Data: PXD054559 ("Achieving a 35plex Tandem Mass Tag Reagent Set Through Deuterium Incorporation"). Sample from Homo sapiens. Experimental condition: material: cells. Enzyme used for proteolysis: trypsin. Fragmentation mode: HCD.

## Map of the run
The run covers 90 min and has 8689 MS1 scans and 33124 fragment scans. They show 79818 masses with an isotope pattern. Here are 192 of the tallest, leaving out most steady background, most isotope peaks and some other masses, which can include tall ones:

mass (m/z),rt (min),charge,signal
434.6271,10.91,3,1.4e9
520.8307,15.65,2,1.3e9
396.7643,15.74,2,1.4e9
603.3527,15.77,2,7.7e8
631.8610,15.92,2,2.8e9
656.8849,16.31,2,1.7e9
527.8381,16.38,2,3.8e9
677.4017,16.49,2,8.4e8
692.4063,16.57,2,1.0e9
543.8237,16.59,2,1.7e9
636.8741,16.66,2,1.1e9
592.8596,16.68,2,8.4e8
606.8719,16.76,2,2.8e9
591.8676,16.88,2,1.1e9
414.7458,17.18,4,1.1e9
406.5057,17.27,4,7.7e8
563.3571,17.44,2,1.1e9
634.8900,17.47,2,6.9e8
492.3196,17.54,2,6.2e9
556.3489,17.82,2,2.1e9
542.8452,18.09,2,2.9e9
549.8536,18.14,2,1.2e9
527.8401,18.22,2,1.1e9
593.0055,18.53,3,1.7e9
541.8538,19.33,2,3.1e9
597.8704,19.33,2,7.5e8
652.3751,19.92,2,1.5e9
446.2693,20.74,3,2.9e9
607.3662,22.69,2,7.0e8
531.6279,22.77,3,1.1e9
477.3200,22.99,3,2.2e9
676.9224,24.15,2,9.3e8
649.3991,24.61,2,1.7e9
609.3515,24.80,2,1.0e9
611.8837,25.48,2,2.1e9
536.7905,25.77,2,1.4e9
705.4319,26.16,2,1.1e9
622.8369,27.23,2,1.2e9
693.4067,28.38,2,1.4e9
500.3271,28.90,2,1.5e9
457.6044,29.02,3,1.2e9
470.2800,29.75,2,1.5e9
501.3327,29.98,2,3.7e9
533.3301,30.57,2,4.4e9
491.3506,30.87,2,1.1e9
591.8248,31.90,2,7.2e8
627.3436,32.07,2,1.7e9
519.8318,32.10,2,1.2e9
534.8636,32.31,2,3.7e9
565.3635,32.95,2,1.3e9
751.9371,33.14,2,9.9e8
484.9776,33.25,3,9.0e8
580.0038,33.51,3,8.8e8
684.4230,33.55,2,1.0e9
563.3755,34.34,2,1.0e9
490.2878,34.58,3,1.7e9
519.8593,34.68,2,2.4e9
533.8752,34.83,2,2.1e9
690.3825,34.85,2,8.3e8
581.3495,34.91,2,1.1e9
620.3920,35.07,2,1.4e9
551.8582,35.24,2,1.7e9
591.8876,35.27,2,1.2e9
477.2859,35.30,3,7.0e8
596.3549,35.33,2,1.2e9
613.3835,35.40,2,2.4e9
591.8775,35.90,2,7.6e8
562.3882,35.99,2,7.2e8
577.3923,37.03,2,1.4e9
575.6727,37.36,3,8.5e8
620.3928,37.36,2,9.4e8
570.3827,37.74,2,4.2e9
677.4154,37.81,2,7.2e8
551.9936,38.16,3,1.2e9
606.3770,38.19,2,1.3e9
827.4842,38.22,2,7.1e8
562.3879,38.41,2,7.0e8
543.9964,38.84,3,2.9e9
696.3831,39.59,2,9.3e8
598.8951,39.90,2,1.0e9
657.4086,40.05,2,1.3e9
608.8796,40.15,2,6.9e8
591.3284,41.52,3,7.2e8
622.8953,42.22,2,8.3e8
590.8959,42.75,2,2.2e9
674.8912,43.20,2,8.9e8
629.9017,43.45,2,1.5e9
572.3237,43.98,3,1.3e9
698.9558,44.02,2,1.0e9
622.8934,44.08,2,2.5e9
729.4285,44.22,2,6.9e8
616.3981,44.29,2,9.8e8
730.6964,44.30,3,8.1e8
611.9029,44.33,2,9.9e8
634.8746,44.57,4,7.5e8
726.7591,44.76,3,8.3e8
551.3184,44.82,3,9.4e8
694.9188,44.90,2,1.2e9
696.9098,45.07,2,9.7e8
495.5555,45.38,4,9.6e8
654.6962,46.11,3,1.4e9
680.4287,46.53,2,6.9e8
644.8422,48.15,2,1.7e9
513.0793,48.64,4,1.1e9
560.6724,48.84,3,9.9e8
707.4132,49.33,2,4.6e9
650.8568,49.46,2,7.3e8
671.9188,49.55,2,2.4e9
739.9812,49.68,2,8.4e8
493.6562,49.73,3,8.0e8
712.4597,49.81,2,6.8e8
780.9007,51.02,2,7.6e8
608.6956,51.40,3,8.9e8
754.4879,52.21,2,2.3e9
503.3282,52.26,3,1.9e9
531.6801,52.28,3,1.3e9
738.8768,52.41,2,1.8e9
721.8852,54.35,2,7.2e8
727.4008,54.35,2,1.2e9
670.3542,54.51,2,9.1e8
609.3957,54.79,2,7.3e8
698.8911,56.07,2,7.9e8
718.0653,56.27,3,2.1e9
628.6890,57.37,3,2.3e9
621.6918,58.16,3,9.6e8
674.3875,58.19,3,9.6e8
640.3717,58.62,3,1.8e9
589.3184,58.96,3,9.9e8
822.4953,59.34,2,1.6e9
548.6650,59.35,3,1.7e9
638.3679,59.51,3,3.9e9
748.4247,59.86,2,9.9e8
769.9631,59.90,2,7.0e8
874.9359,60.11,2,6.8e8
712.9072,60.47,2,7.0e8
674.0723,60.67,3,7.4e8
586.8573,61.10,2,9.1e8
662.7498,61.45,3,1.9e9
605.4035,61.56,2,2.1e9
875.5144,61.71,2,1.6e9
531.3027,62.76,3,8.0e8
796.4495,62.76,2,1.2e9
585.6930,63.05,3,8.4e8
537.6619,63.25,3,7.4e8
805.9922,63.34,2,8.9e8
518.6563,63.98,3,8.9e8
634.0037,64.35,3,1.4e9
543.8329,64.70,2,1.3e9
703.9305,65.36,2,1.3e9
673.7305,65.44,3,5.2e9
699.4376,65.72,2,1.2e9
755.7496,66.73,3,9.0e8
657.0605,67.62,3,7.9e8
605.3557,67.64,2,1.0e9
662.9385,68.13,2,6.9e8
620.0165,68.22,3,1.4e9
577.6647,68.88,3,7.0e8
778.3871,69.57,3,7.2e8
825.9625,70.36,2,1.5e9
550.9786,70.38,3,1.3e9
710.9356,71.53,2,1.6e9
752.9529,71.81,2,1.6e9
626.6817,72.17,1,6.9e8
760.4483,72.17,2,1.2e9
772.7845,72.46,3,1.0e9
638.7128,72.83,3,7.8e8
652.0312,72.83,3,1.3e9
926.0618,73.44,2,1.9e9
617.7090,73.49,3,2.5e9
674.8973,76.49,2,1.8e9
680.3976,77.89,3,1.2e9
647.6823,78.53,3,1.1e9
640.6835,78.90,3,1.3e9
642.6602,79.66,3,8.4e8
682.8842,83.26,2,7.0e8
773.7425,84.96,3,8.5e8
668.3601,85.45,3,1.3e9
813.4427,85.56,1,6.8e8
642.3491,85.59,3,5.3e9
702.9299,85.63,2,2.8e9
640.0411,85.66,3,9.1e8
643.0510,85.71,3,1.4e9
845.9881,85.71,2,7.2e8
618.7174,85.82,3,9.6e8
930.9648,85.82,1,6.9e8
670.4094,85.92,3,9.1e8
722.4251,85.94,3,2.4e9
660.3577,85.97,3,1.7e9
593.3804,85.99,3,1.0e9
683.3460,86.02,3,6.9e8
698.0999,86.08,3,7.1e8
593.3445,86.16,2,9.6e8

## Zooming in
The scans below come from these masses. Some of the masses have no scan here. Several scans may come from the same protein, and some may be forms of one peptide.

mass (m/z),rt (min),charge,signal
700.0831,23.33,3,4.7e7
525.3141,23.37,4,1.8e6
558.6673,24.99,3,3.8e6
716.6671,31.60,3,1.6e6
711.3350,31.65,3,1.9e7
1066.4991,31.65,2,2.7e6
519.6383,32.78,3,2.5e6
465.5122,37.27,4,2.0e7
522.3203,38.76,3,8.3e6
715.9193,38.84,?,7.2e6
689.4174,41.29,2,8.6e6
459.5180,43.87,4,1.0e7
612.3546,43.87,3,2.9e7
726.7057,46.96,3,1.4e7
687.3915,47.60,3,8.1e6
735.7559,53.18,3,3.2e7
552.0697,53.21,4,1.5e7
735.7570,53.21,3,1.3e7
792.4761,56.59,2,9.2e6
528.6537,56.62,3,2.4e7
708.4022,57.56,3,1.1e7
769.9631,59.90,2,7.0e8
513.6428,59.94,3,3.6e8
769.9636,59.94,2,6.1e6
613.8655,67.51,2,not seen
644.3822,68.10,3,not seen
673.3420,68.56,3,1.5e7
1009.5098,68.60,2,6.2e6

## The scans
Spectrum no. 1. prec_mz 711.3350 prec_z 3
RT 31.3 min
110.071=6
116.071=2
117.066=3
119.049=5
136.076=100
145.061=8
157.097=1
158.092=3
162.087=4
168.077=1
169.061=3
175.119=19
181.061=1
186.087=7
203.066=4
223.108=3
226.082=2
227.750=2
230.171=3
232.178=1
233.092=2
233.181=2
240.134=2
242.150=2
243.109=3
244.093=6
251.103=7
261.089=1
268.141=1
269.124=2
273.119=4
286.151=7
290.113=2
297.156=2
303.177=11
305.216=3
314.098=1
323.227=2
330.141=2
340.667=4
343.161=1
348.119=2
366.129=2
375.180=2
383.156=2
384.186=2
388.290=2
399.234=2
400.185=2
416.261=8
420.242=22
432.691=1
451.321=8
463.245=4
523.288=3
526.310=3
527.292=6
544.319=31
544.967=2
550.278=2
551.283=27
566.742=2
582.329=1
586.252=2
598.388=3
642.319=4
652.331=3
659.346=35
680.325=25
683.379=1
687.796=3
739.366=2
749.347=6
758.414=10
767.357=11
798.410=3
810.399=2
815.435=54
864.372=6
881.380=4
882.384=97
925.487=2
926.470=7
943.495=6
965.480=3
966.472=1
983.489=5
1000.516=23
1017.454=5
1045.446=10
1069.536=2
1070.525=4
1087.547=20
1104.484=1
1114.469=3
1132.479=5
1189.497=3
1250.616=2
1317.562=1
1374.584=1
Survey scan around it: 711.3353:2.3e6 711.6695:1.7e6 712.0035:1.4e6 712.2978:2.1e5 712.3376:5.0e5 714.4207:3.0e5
What it could be:
1. (+304.21)-DMESDYSGQGVDQLQR (99%)
Peak assignments: int. SG-CO (117.066); imm(Y) (136.076); int. SG (145.061); int. GV (157.097); y1-NH3+ (158.092); y1+ (175.119); int. GQ (186.087); int. SD (203.066); int. YS-CO (223.108); int. YS-H2O (233.092); int. QL (242.150); int. GQG (243.109); int. DQ (244.093); int. YS (251.103); int. ME (261.089); int. SGQ (273.119); y2-NH3+ (286.151); y2+ (303.177); tag ion (305.216); int. SGQG (330.141); int. VDQ (343.161); int. SDY-H2O (348.119); int. SDY (366.129); y3-NH3+ (399.234); int. QGVD (400.185); y3+ (416.261); b1+ (420.242); y8-H2O++ (463.245); a2+ (523.288); y4-H2O+ (526.310); y4-NH3+ (527.292); y4+ (544.319); b2+ (551.283); y5-NH3+ (642.319); a3+ (652.331); y5+ (659.346); b3+ (680.325); a4+ (739.366); b4-H2O+ (749.347); y6+ (758.414); b4+ (767.357); y7-NH3+ (798.410); y7+ (815.435); b5-H2O+ (864.372); b5+ (882.384); y8-H2O+ (925.487); y8-NH3+ (926.470); y8+ (943.495); y9-NH3+ (983.489); y9+ (1000.516); a6+ (1017.454); b6+ (1045.446); y10-H2O+ (1069.536); y10-NH3+ (1070.525); y10+ (1087.547); a7+ (1104.484); b7-H2O+ (1114.469); b7+ (1132.479); b8+ (1189.497); y11+ (1250.616); b9+ (1317.562); b10+ (1374.584)

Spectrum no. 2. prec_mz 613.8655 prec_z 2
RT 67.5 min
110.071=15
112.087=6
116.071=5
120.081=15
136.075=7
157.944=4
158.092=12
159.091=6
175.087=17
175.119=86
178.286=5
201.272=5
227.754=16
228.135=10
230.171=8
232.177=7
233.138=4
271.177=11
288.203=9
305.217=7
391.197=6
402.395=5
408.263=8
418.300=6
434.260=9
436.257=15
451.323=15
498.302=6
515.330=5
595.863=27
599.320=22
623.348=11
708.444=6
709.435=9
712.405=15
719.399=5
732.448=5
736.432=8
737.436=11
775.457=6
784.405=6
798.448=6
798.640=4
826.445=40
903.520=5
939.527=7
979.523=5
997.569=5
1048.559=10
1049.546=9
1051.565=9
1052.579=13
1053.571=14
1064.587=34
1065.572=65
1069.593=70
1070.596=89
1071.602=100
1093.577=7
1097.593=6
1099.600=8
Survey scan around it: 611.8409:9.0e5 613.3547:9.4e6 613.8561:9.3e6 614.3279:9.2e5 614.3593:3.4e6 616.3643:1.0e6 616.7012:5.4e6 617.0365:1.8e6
What it could be:
1. (+304.21)-MYLNILR (90%)
Peak assignments: imm(R-NH3) (112.087); imm(Y) (136.075); y1-NH3+ (158.092); y1+ (175.119); y2-NH3+ (271.177); y2+ (288.203); tag ion (305.217); int. YLN (391.197); a1+ (408.263); b1+ (436.257); y4-NH3+ (498.302); y4+ (515.330); b2+ (599.320); b3+ (712.405); a4+ (798.448); b4+ (826.445); b5+ (939.527)

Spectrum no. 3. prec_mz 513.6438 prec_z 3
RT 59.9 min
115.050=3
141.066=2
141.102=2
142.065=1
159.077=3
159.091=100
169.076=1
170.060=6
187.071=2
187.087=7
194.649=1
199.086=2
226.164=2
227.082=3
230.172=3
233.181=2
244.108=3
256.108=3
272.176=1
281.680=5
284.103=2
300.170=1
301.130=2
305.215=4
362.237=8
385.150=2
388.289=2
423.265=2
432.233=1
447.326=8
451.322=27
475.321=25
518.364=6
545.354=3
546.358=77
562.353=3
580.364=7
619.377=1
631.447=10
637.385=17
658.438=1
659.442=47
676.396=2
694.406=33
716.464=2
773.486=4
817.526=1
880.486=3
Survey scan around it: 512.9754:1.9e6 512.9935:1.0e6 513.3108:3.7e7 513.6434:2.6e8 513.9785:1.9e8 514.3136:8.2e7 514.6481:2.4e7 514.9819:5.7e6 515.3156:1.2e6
What it could be:
1. (+304.21)-GIALWGGEK(+304.21) (99%)
Peak assignments: int. GG (115.050); int. GE-CO (159.077); imm(W) (159.091); int. GE (187.071); y1++ (226.164); int. WG (244.108); int. LW-CO (272.176); y2-H2O++ (281.680); int. LW (300.170); int. WGG (301.130); tag ion (305.215); b1+ (362.237); y5-NH3++ (432.233); a2+ (447.326); y1+ (451.322); b2+ (475.321); a3+ (518.364); b3+ (546.358); y2-H2O+ (562.353); y2+ (580.364); y3-H2O+ (619.377); a4+ (631.447); y3+ (637.385); b4+ (659.442); y4-H2O+ (676.396); y4+ (694.406); y5+ (880.486)

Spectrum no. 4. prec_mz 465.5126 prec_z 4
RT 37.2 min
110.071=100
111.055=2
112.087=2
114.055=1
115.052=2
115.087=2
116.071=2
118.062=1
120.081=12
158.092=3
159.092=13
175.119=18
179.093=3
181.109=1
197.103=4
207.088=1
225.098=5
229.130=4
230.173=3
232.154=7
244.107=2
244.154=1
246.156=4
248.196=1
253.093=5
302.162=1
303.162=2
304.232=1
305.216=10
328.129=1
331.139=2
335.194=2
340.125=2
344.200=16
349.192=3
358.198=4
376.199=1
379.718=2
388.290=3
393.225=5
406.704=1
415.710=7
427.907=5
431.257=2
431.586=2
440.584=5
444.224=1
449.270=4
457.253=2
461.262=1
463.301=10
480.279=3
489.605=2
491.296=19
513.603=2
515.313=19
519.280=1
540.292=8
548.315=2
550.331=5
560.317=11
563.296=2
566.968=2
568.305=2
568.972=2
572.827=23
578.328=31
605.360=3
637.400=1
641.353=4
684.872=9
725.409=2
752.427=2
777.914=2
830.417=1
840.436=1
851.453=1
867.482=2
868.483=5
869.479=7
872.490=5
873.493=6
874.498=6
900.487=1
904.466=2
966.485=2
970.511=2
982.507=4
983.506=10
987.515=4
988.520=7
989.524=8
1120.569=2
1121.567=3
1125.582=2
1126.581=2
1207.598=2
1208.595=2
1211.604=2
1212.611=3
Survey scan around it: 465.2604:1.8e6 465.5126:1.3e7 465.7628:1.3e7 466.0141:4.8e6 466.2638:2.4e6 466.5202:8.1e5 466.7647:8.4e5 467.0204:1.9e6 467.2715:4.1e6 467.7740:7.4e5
What it could be:
1. (+304.21)-WSHDGK(+304.21)FFAR (99%)
Peak assignments: imm(H) (110.071); imm(R-NH3) (112.087); imm(F) (120.081); y1-NH3+ (158.092); imm(W) (159.092); y1+ (175.119); int. SH-CO (197.103); int. SH-H2O (207.088); int. SH (225.098); y2-NH3+ (229.130); y2+ (246.156); int. HD (253.093); tag ion (305.216); int. SHD (340.125); b3-H2O++ (349.192); b3++ (358.198); y3-NH3+ (376.199); y3+ (393.225); b4-H2O++ (406.704); b4++ (415.710); y8+++ (427.907); b6+++ (440.584); b5++ (444.224); a1+ (463.301); b7+++ (489.605); b1+ (491.296); y6++ (515.313); y4+ (540.292); a2+ (550.331); b2-H2O+ (560.317); y7++ (572.827); b2+ (578.328); int. DGK(+304.21) (605.360); int. GK(+304.21)F (637.400); y8++ (641.353); y9++ (684.872); int. DGK(+304.21)F (752.427); b4+ (830.417)

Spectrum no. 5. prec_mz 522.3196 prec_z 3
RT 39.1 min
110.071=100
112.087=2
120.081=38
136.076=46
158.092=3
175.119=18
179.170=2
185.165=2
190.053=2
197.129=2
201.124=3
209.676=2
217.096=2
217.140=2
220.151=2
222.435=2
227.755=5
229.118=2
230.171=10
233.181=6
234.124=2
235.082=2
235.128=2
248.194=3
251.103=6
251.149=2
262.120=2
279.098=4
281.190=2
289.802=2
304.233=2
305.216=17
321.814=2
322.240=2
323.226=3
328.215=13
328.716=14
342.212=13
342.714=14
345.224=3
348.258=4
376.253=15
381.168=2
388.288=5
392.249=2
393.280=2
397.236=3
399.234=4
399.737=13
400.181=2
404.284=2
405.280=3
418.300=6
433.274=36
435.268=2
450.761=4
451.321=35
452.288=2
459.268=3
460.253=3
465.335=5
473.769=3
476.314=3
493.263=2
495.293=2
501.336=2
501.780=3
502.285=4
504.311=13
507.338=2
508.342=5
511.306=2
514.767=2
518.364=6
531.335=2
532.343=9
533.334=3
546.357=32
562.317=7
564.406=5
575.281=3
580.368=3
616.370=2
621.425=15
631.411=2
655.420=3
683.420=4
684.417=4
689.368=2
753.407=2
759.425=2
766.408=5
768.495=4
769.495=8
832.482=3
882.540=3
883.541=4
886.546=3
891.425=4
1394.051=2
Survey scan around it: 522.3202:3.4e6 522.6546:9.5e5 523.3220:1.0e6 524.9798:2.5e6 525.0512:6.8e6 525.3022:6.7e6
What it could be:
1. (+304.21)-QLHNFGIK(+304.21) (99%)
Peak assignments: imm(H) (110.071); imm(F) (120.081); int. NF-CO (234.124); int. LH (251.149); int. NF (262.120); tag ion (305.216); b3++ (342.212); b4++ (399.234); a1+ (405.280); b1+ (433.274); y1+ (451.321); a2+ (518.364); b2+ (546.357); y2+ (564.406); y3+ (621.425); a3+ (655.420); b3+ (683.420); y4+ (768.495); y5+ (882.540)

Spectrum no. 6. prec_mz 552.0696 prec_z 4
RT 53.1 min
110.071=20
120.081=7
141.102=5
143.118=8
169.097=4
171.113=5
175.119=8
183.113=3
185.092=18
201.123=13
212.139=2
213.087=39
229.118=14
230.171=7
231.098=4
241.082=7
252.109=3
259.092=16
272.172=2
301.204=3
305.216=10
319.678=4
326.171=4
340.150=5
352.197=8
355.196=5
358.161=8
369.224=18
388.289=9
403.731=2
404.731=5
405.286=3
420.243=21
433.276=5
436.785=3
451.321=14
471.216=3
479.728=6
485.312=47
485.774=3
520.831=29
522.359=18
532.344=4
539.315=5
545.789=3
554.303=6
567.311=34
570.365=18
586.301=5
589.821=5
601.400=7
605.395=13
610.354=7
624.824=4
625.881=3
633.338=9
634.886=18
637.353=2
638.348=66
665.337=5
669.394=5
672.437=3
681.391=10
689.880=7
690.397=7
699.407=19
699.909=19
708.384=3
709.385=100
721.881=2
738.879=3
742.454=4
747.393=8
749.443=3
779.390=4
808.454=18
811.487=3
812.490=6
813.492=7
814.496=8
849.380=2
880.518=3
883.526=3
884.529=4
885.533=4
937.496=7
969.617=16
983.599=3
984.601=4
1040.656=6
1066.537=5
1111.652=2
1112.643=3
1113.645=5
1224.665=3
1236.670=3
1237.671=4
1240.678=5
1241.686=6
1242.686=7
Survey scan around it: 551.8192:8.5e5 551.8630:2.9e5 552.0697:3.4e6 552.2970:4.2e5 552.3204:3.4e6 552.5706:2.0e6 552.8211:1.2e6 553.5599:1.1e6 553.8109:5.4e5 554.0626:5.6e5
What it could be:
1. (+304.21)-DFAAVEEVAPAK(+304.21)PPR (99%)
Peak assignments: imm(F) (120.081); int. AP-CO (141.102); int. AV-CO (143.118); int. AP (169.097); int. AV (171.113); y1+ (175.119); int. VE-CO (201.123); int. VE (229.118); int. EE-CO (231.098); int. EE-H2O (241.082); int. EE (259.092); y2+ (272.172); tag ion (305.216); int. VEE-H2O (340.150); y3-NH3+ (352.197); int. VEE (358.161); y3+ (369.224); b1+ (420.243); y5++ (436.785); y6++ (485.312); y7++ (520.831); a2+ (539.315); b2+ (567.311); y8++ (570.365); int. PAK(+304.21) (601.400); a3+ (610.354); y9-H2O++ (625.881); y9++ (634.886); b3+ (638.348); int. APAK(+304.21) (672.437); a4+ (681.391); y10-H2O++ (690.397); y10++ (699.407); y10++ isotope (699.909); b4+ (709.385); b5+ (808.454); b6+ (937.496); y6+ (969.617); y7+ (1040.656); b7+ (1066.537)

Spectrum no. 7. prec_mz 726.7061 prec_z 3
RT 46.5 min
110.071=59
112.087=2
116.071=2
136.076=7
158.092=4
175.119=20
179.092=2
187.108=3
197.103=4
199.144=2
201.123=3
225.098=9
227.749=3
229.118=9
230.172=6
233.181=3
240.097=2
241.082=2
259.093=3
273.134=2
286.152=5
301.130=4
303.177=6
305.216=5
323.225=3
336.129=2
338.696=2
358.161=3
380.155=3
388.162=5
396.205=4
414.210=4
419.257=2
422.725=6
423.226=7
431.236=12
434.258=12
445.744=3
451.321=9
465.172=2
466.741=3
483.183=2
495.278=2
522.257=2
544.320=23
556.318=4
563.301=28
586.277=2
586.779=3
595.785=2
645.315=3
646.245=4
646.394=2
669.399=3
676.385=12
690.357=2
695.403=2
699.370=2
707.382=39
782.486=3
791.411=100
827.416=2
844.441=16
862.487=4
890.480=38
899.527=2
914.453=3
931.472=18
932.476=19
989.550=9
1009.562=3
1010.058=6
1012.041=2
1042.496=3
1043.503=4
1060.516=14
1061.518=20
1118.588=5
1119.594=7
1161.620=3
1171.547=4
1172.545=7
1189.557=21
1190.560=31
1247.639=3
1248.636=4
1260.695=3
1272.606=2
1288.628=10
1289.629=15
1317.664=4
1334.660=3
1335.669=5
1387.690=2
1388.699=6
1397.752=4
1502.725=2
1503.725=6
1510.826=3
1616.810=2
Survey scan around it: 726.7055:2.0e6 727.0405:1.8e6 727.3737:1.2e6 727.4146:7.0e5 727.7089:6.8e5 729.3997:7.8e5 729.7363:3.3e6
What it could be:
1. (+304.21)-EELDVVEESHYIQQR (99%)
Peak assignments: imm(H) (110.071); imm(R-NH3) (112.087); imm(Y) (136.076); y1-NH3+ (158.092); y1+ (175.119); int. SH-CO (197.103); int. VV (199.144); int. LD-CO (201.123); int. SH (225.098); int. LD (229.118); int. EE-H2O (241.082); int. EE (259.093); int. HY-CO (273.134); y2-NH3+ (286.152); int. HY (301.130); y2+ (303.177); tag ion (305.216); int. ELD (358.161); int. SHY (388.162); y3-NH3+ (414.210); y6++ (422.725); y3+ (431.236); b1+ (434.258); int. EESH (483.183); y4+ (544.320); b2+ (563.301); y9-H2O++ (586.277); y9-H2O++ isotope (586.779); b3+ (676.385); y5-NH3+ (690.357); y5+ (707.382); b4+ (791.411); y6-NH3+ (827.416); y6+ (844.441); a5+ (862.487); b5+ (890.480); y7-NH3+ (914.453); y7+ (931.472); y7+ isotope (932.476); b6+ (989.550); y8-H2O+ (1042.496); y8-H2O+ isotope (1043.503); y8+ (1060.516); b7+ (1118.588); b7+ isotope (1119.594); y9-H2O+ (1171.547); y9-NH3+ (1172.545); y9+ (1189.557); y9+ isotope (1190.560); b8+ (1247.639); b8+ isotope (1248.636); y10+ (1288.628); y10+ isotope (1289.629); b9+ (1334.660); y11+ (1387.690); y12+ (1502.725)

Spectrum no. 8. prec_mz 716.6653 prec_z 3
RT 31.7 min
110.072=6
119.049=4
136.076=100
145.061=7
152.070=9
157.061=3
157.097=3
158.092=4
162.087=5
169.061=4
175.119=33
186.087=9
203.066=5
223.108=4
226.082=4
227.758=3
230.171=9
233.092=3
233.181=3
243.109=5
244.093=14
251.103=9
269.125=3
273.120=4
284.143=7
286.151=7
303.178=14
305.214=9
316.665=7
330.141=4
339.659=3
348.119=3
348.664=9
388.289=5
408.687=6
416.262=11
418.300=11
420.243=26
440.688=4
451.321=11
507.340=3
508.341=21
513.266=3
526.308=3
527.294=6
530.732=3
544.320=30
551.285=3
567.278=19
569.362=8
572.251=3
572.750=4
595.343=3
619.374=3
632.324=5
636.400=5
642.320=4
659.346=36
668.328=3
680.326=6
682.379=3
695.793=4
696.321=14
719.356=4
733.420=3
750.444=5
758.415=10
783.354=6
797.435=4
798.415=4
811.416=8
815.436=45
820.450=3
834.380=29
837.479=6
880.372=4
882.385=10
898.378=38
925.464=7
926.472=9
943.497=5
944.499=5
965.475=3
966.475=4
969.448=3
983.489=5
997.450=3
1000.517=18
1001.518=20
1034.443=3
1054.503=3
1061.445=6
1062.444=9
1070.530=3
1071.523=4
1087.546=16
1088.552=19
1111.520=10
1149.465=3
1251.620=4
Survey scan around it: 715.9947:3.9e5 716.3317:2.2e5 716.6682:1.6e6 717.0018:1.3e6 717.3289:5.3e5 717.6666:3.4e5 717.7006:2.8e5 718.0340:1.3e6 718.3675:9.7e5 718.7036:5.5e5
Compared with scan 1, this peptide measures about 15.99 Da heavier. Recurring here: that scan's y3+, y4+, y5+, y6+, y7+, y8+, y9+ and y10+. Shifted by that mass: scan 1's b2+ to 567.278, b3+ to 696.321, b4+ to 783.354, b5+ to 898.378, b6+ to 1061.445.
What it could be:
1. (+304.21)-DM(+15.99)ESDYSGQGVDQLQR (99%)
Peak assignments: imm(Y) (136.076); int. SG (145.061); int. GV (157.097); y1-NH3+ (158.092); y1+ (175.119); int. GQ (186.087); int. SD (203.066); int. YS-CO (223.108); int. YS-H2O (233.092); int. GQG (243.109); int. DQ (244.093); int. YS (251.103); int. SGQ (273.120); y2-NH3+ (286.151); y2+ (303.178); tag ion (305.214); int. SGQG (330.141); y3+ (416.262); b1+ (420.243); y4-H2O+ (526.308); y4-NH3+ (527.294); y4+ (544.320); b2+ (567.278); b3-CH4SO+ (632.324); y5-NH3+ (642.320); y5+ (659.346); a3+ (668.328); b3+ (696.321); b4-CH4SO+ (719.356); y6+ (758.415); b4+ (783.354); y7-NH3+ (798.415); y7+ (815.436); b5-CH4SO+ (834.380); b5-H2O+ (880.372); b5+ (898.378); y8-NH3+ (926.472); y8+ (943.497); y8+ isotope (944.499); y9-NH3+ (983.489); b6-CH4SO+ (997.450); y9+ (1000.517); y9+ isotope (1001.518); b6+ (1061.445); y10-NH3+ (1070.530); y10+ (1087.546); y10+ isotope (1088.552)

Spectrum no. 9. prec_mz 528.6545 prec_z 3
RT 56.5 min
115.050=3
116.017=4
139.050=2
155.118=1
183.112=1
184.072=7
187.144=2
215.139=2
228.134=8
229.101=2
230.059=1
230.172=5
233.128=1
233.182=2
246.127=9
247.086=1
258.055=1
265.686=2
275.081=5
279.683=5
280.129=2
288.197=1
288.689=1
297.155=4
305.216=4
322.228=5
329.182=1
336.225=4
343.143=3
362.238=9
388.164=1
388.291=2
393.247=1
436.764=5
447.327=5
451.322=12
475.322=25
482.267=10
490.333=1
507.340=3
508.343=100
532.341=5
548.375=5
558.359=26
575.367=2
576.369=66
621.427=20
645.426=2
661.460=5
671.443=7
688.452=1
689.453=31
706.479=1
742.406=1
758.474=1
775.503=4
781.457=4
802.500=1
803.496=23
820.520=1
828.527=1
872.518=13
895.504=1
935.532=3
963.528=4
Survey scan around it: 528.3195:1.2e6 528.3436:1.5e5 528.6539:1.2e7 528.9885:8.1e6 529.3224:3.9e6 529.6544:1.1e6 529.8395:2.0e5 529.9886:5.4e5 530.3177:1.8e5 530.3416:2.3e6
What it could be:
1. (+304.21)-GLTLNC(+57.02)LGK(+304.21) (99%)
Peak assignments: int. LT-CO (187.144); int. LT (215.139); int. LN (228.134); int. NC(+57.02)-CO (247.086); int. NC(+57.02) (275.081); tag ion (305.216); int. TLN (329.182); b1+ (362.238); int. LNC(+57.02) (388.164); a2+ (447.327); y1+ (451.322); b2+ (475.322); y2-H2O+ (490.333); y2+ (508.343); a3+ (548.375); b3-H2O+ (558.359); b3+ (576.369); y3+ (621.427); a4+ (661.460); b4-H2O+ (671.443); b4+ (689.453); a5+ (775.503); y4+ (781.457); b5+ (803.496); y5+ (895.504); a6+ (935.532); b6+ (963.528)

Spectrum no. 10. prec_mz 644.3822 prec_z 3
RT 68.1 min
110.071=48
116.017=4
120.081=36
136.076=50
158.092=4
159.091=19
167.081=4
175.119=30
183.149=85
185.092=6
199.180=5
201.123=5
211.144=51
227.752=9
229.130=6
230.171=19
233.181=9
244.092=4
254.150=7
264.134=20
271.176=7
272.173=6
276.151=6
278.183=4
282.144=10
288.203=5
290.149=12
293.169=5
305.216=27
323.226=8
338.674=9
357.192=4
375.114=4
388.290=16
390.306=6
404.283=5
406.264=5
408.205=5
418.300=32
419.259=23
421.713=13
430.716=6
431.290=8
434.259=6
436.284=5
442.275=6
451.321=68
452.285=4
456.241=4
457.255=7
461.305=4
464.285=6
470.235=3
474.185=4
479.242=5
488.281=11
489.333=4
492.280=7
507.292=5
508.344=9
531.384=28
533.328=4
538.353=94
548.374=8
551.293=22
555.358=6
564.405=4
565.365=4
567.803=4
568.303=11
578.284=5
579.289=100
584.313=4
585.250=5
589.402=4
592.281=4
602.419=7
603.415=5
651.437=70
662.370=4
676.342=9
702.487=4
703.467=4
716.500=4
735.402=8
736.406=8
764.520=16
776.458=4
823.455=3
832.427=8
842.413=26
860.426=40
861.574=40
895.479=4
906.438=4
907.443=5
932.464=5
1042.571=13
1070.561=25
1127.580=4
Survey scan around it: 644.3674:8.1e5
What it could be:
1. (+304.21)-NC(+57.02)PPSPLPLISK(+304.21) (99%)
Peak assignments: int. PPS-H2O (264.134); int. PPS (282.144); tag ion (305.216); b1+ (419.259); y5++ (431.290); y1+ (451.321); int. PPSPL (492.280); y2+ (538.353); a2+ (551.293); b2+ (579.289); y3+ (651.437); b3+ (676.342); y4+ (764.520); a5+ (832.427); b5-H2O+ (842.413); b5+ (860.426); y5+ (861.574); a7+ (1042.571); b7+ (1070.561)

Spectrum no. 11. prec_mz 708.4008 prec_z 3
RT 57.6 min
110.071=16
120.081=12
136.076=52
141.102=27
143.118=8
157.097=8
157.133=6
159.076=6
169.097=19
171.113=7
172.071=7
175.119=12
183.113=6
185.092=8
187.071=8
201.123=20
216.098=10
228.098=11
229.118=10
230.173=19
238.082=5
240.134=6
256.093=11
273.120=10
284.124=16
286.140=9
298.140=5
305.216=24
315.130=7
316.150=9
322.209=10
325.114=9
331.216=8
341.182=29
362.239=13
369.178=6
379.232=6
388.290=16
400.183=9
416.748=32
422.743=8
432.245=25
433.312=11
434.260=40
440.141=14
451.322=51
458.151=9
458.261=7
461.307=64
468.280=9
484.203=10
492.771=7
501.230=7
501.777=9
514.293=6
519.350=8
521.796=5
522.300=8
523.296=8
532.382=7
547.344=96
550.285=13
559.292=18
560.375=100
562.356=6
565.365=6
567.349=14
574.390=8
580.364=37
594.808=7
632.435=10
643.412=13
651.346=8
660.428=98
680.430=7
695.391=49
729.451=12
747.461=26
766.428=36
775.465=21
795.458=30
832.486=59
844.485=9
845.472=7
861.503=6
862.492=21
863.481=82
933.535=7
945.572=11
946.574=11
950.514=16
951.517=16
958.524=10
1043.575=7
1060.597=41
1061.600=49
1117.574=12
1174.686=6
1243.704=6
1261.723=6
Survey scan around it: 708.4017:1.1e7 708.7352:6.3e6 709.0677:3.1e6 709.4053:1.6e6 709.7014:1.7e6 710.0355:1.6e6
What it could be:
1. (+304.21)-GVVTNGLDLSPADEK(+304.21) (99%)
Peak assignments: int. TNG (273.120); int. PAD (284.124); int. GLD (286.140); int. DLS-H2O (298.140); tag ion (305.216); int. DLS (316.150); b1+ (362.239); int. NGLD (400.183); y5++ (432.245); a2+ (433.312); y1+ (451.322); b2+ (461.307); y7-H2O++ (523.296); a3+ (532.382); b3+ (560.375); y2-H2O+ (562.356); y2+ (580.364); b4-H2O+ (643.412); y3+ (695.391); y4+ (766.428); b5+ (775.465); b6+ (832.486); y5-H2O+ (845.472); y5+ (863.481); b7+ (945.572); b7+ isotope (946.574); y6+ (950.514); y6+ isotope (951.517); b8-NH3+ (1043.575); b8+ (1060.597); b8+ isotope (1061.600)

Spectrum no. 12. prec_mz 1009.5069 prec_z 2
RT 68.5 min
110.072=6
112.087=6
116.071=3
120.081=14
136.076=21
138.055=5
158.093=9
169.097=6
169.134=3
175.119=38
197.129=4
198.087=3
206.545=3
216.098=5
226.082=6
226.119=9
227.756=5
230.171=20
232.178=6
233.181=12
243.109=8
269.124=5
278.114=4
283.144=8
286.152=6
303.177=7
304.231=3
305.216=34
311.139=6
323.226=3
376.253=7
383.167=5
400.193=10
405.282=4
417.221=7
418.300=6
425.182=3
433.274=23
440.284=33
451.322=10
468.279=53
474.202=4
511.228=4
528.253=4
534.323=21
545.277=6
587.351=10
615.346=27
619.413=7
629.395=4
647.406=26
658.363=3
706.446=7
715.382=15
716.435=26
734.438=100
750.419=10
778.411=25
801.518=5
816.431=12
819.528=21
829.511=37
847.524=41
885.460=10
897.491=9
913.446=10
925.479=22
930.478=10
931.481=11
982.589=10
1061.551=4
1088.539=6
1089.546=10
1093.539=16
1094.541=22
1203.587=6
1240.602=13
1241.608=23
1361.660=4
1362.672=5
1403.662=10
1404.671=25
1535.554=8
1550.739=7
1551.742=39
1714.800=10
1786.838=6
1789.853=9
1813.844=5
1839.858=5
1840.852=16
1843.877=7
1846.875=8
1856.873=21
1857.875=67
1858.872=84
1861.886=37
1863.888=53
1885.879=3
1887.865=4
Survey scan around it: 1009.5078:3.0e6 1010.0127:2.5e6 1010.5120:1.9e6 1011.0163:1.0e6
What it could be:
1. (+304.21)-YFYFYNTGLQNQR (99%)
Peak assignments: imm(R-NH3) (112.087); imm(F) (120.081); imm(Y) (136.076); y1-NH3+ (158.093); y1+ (175.119); y2-NH3+ (286.152); y2+ (303.177); tag ion (305.216); y3-NH3+ (400.193); y3+ (417.221); int. FYN (425.182); a1+ (440.284); b1+ (468.279); int. YFY (474.202); y4-NH3+ (528.253); y4+ (545.277); a2+ (587.351); b2+ (615.346); y5+ (658.363); y6+ (715.382); a3+ (750.419); b3+ (778.411); y7+ (816.431); y8-NH3+ (913.446); b4+ (925.479); y8+ (930.478); y8+ isotope (931.481); b5+ (1088.539); y9+ (1093.539); y9+ isotope (1094.541); y10+ (1240.602); y11+ (1403.662); y12+ (1550.739)

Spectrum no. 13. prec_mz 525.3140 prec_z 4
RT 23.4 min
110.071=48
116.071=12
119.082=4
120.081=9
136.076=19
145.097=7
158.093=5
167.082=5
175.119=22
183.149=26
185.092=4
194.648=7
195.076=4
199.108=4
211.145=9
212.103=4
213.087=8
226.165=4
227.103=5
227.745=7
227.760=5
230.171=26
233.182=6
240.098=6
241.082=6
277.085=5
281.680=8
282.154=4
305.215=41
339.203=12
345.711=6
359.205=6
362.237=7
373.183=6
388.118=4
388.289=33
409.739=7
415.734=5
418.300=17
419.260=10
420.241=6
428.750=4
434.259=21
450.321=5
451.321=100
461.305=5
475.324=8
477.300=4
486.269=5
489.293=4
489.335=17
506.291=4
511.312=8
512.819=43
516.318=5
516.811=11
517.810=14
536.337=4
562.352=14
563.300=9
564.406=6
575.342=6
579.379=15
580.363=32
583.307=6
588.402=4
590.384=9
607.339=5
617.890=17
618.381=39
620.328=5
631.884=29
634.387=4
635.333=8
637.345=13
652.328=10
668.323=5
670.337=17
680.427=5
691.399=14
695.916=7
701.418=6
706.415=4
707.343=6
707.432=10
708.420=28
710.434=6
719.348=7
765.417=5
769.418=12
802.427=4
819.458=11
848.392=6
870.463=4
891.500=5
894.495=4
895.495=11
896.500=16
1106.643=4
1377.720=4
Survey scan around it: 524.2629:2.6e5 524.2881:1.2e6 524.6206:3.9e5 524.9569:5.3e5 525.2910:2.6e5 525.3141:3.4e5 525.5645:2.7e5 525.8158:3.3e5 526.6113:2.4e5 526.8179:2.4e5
What it could be:
1. (+304.21)-EEGK(+304.21)PLQQEK(+304.21) (99%)
Peak assignments: y1++ (226.165); y2-H2O++ (281.680); tag ion (305.215); int. PLQ (339.203); y3-H2O++ (345.711); y4-H2O++ (409.739); b1+ (434.259); y1+ (451.321); b4-H2O++ (517.810); y2-H2O+ (562.352); b2+ (563.300); b5++ (575.342); y2+ (580.363); b3+ (620.328); b6++ (631.884); y3-NH3+ (691.399); b7++ (695.916); y3+ (708.420); y4-NH3+ (819.458)

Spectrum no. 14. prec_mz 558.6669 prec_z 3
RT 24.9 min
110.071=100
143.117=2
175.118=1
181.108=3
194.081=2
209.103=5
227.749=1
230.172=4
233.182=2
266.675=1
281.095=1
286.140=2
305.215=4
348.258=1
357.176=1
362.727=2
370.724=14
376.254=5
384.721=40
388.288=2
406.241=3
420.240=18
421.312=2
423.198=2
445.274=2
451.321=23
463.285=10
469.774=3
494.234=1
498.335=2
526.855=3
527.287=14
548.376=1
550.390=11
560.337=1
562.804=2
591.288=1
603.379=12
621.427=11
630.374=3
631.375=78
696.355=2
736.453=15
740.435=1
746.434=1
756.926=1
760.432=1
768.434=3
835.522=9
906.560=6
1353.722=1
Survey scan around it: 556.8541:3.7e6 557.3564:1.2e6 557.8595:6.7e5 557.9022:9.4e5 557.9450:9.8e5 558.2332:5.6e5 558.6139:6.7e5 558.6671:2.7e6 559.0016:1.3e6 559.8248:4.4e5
What it could be:
1. (+304.21)-ASPAHAVDAVK(+304.21) (99%)
Peak assignments: imm(H) (110.071); int. AH-CO (181.108); int. AH (209.103); int. AVD (286.140); tag ion (305.215); a1+ (348.258); int. AVDA (357.176); b1+ (376.254); b5++ (384.721); b6++ (420.240); int. HAVD (423.198); b2-H2O+ (445.274); y1+ (451.321); b2+ (463.285); b7++ (469.774); b8++ (527.287); y2+ (550.390); b3+ (560.337); b9++ (562.804); int. PAHAVD (591.288); a4+ (603.379); y3+ (621.427); b4+ (631.375); y4+ (736.453); a5+ (740.435); b5+ (768.434); y5+ (835.522); y6+ (906.560)

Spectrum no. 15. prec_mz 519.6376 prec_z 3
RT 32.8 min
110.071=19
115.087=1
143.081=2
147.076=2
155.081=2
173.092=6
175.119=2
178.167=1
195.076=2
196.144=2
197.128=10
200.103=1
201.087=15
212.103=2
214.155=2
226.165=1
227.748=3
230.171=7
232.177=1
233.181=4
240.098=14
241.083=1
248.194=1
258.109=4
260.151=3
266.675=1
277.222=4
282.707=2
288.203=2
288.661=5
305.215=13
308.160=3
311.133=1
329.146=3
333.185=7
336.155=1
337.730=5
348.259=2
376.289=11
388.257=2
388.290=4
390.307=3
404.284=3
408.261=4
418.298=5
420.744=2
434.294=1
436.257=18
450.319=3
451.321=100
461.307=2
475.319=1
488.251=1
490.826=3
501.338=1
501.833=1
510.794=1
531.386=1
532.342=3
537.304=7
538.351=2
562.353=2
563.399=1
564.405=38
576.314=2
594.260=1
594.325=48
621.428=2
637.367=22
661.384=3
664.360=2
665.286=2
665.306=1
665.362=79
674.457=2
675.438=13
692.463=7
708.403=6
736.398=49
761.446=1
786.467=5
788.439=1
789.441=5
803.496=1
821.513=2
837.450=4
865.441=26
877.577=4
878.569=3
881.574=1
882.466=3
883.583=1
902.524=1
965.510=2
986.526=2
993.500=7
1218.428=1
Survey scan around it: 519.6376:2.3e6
What it could be:
1. (+304.21)-MTGAAEQIK(+304.21) (99%)
Peak assignments: int. AA-CO (115.087); int. AA (143.081); int. AE-CO (173.092); int. GAA (200.103); int. AE (201.087); y1++ (226.165); int. EQ-H2O (240.098); int. EQ (258.109); y2++ (282.707); tag ion (305.215); int. AEQ (329.146); a1+ (408.261); y1-NH3+ (434.294); b1+ (436.257); y1+ (451.321); b2+ (537.304); y2+ (564.405); b3-H2O+ (576.314); b3+ (594.325); a4+ (637.367); b4+ (665.362); y3-H2O+ (674.457); y3-NH3+ (675.438); y3+ (692.463); a5+ (708.403); b5+ (736.398); y4-H2O+ (803.496); y4+ (821.513); a6+ (837.450); b6+ (865.441); a7+ (965.510); b7+ (993.500)

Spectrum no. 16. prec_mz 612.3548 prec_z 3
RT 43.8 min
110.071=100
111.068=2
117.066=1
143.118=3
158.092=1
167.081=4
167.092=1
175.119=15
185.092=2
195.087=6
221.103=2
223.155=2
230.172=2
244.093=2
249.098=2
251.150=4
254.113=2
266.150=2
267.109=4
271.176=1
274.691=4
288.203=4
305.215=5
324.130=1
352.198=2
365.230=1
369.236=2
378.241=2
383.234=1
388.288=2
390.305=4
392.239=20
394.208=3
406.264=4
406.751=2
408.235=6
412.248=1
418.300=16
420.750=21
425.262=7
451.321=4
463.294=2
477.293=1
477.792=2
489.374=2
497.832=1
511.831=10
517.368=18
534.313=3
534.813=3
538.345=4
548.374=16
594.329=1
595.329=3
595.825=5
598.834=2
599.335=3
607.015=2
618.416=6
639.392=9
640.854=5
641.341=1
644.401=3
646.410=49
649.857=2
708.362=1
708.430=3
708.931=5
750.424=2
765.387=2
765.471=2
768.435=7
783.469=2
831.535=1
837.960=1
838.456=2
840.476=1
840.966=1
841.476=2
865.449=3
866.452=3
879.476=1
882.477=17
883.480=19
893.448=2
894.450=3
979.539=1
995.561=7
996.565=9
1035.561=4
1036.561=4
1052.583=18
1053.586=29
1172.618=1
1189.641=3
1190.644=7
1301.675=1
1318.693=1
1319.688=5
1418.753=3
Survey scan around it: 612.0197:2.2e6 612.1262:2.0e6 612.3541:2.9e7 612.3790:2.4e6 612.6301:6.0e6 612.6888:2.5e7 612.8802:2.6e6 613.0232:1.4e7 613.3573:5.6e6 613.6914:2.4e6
What it could be:
1. (+304.21)-LVEHGLNETIHIR (99%)
Peak assignments: imm(H) (110.071); y1-NH3+ (158.092); int. HG-CO (167.092); y1+ (175.119); int. HG (195.087); int. IH-CO (223.155); int. NE (244.093); int. EH-H2O (249.098); int. IH (251.150); int. EH (267.109); y2-NH3+ (271.176); y2+ (288.203); tag ion (305.215); int. EHG (324.130); int. TIH (352.198); b4-H2O++ (383.234); a1+ (390.305); b4++ (392.239); y3-NH3+ (408.235); b1+ (418.300); b5++ (420.750); y3+ (425.262); b6++ (477.293); a2+ (489.374); b2+ (517.368); b7++ (534.313); b7++ isotope (534.813); y4+ (538.345); y10++ (595.329); b8++ (598.834); a3+ (618.416); y5+ (639.392); b3+ (646.410); y6-H2O+ (750.424); y6+ (768.435); b4+ (783.469); y7-NH3+ (865.449); y7-NH3+ isotope (866.452); y7+ (882.477); y7+ isotope (883.480); y8+ (995.561); y9-NH3+ (1035.561); y9-NH3+ isotope (1036.561); y9+ (1052.583); y10-NH3+ (1172.618); y10+ (1189.641); y11-NH3+ (1301.675); y11+ (1318.693)

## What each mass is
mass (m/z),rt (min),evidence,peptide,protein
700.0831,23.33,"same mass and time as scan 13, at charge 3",(+304.21)-EEGK(+304.21)PLQQEK(+304.21),NEFM
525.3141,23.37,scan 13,(+304.21)-EEGK(+304.21)PLQQEK(+304.21),NEFM
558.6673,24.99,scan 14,(+304.21)-ASPAHAVDAVK(+304.21),EIF3B
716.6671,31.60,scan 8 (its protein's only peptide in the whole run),(+304.21)-DM(+15.99)ESDYSGQGVDQLQR,TYMS (rests on one peptide)
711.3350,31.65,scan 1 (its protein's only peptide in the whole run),(+304.21)-DMESDYSGQGVDQLQR,TYMS (rests on one peptide)
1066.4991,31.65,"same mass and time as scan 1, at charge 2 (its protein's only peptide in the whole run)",(+304.21)-DMESDYSGQGVDQLQR,TYMS (rests on one peptide)
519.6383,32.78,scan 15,(+304.21)-MTGAAEQIK(+304.21),TPT1 (or a close relative)
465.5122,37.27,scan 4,(+304.21)-WSHDGK(+304.21)FFAR,EIF3B
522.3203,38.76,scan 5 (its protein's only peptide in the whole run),(+304.21)-QLHNFGIK(+304.21),KDM1B (rests on one peptide)
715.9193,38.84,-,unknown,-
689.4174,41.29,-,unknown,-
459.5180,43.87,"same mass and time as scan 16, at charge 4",(+304.21)-LVEHGLNETIHIR,NUP54
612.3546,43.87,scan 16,(+304.21)-LVEHGLNETIHIR,NUP54
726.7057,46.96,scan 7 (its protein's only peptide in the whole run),(+304.21)-EELDVVEESHYIQQR,ERCC6L (rests on one peptide)
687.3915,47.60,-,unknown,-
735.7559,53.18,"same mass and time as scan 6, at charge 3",(+304.21)-DFAAVEEVAPAK(+304.21)PPR,WDR44
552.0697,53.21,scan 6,(+304.21)-DFAAVEEVAPAK(+304.21)PPR,WDR44
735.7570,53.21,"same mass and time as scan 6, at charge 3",(+304.21)-DFAAVEEVAPAK(+304.21)PPR,WDR44
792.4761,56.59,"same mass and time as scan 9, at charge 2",(+304.21)-GLTLNC(+57.02)LGK(+304.21),NAA15 (or a close relative)
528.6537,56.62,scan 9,(+304.21)-GLTLNC(+57.02)LGK(+304.21),NAA15 (or a close relative)
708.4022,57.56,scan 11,(+304.21)-GVVTNGLDLSPADEK(+304.21),NEFM
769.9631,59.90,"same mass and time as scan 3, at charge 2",(+304.21)-GIALWGGEK(+304.21),EIF3B
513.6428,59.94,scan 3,(+304.21)-GIALWGGEK(+304.21),EIF3B
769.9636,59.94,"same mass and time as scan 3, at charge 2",(+304.21)-GIALWGGEK(+304.21),EIF3B
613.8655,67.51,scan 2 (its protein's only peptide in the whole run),(+304.21)-MYLNILR,CEP162 (rests on one peptide)
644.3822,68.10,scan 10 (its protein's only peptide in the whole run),(+304.21)-NC(+57.02)PPSPLPLISK(+304.21),MAP7D3 (rests on one peptide)
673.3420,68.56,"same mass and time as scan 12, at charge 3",(+304.21)-YFYFYNTGLQNQR,PREP
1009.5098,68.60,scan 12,(+304.21)-YFYFYNTGLQNQR,PREP

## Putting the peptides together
- Scans 3, 4 and 14: 3 peptides of Eukaryotic translation initiation factor 3 subunit B (EIF3B, P55884). These scans cover residues 238-248, 356-364 and 431-440 of its 814 residues.
- Scans 11 and 13: 2 peptides of Neurofilament medium polypeptide (NEFM, P07197). These scans cover residues 763-772 and 828-842 of its 916 residues.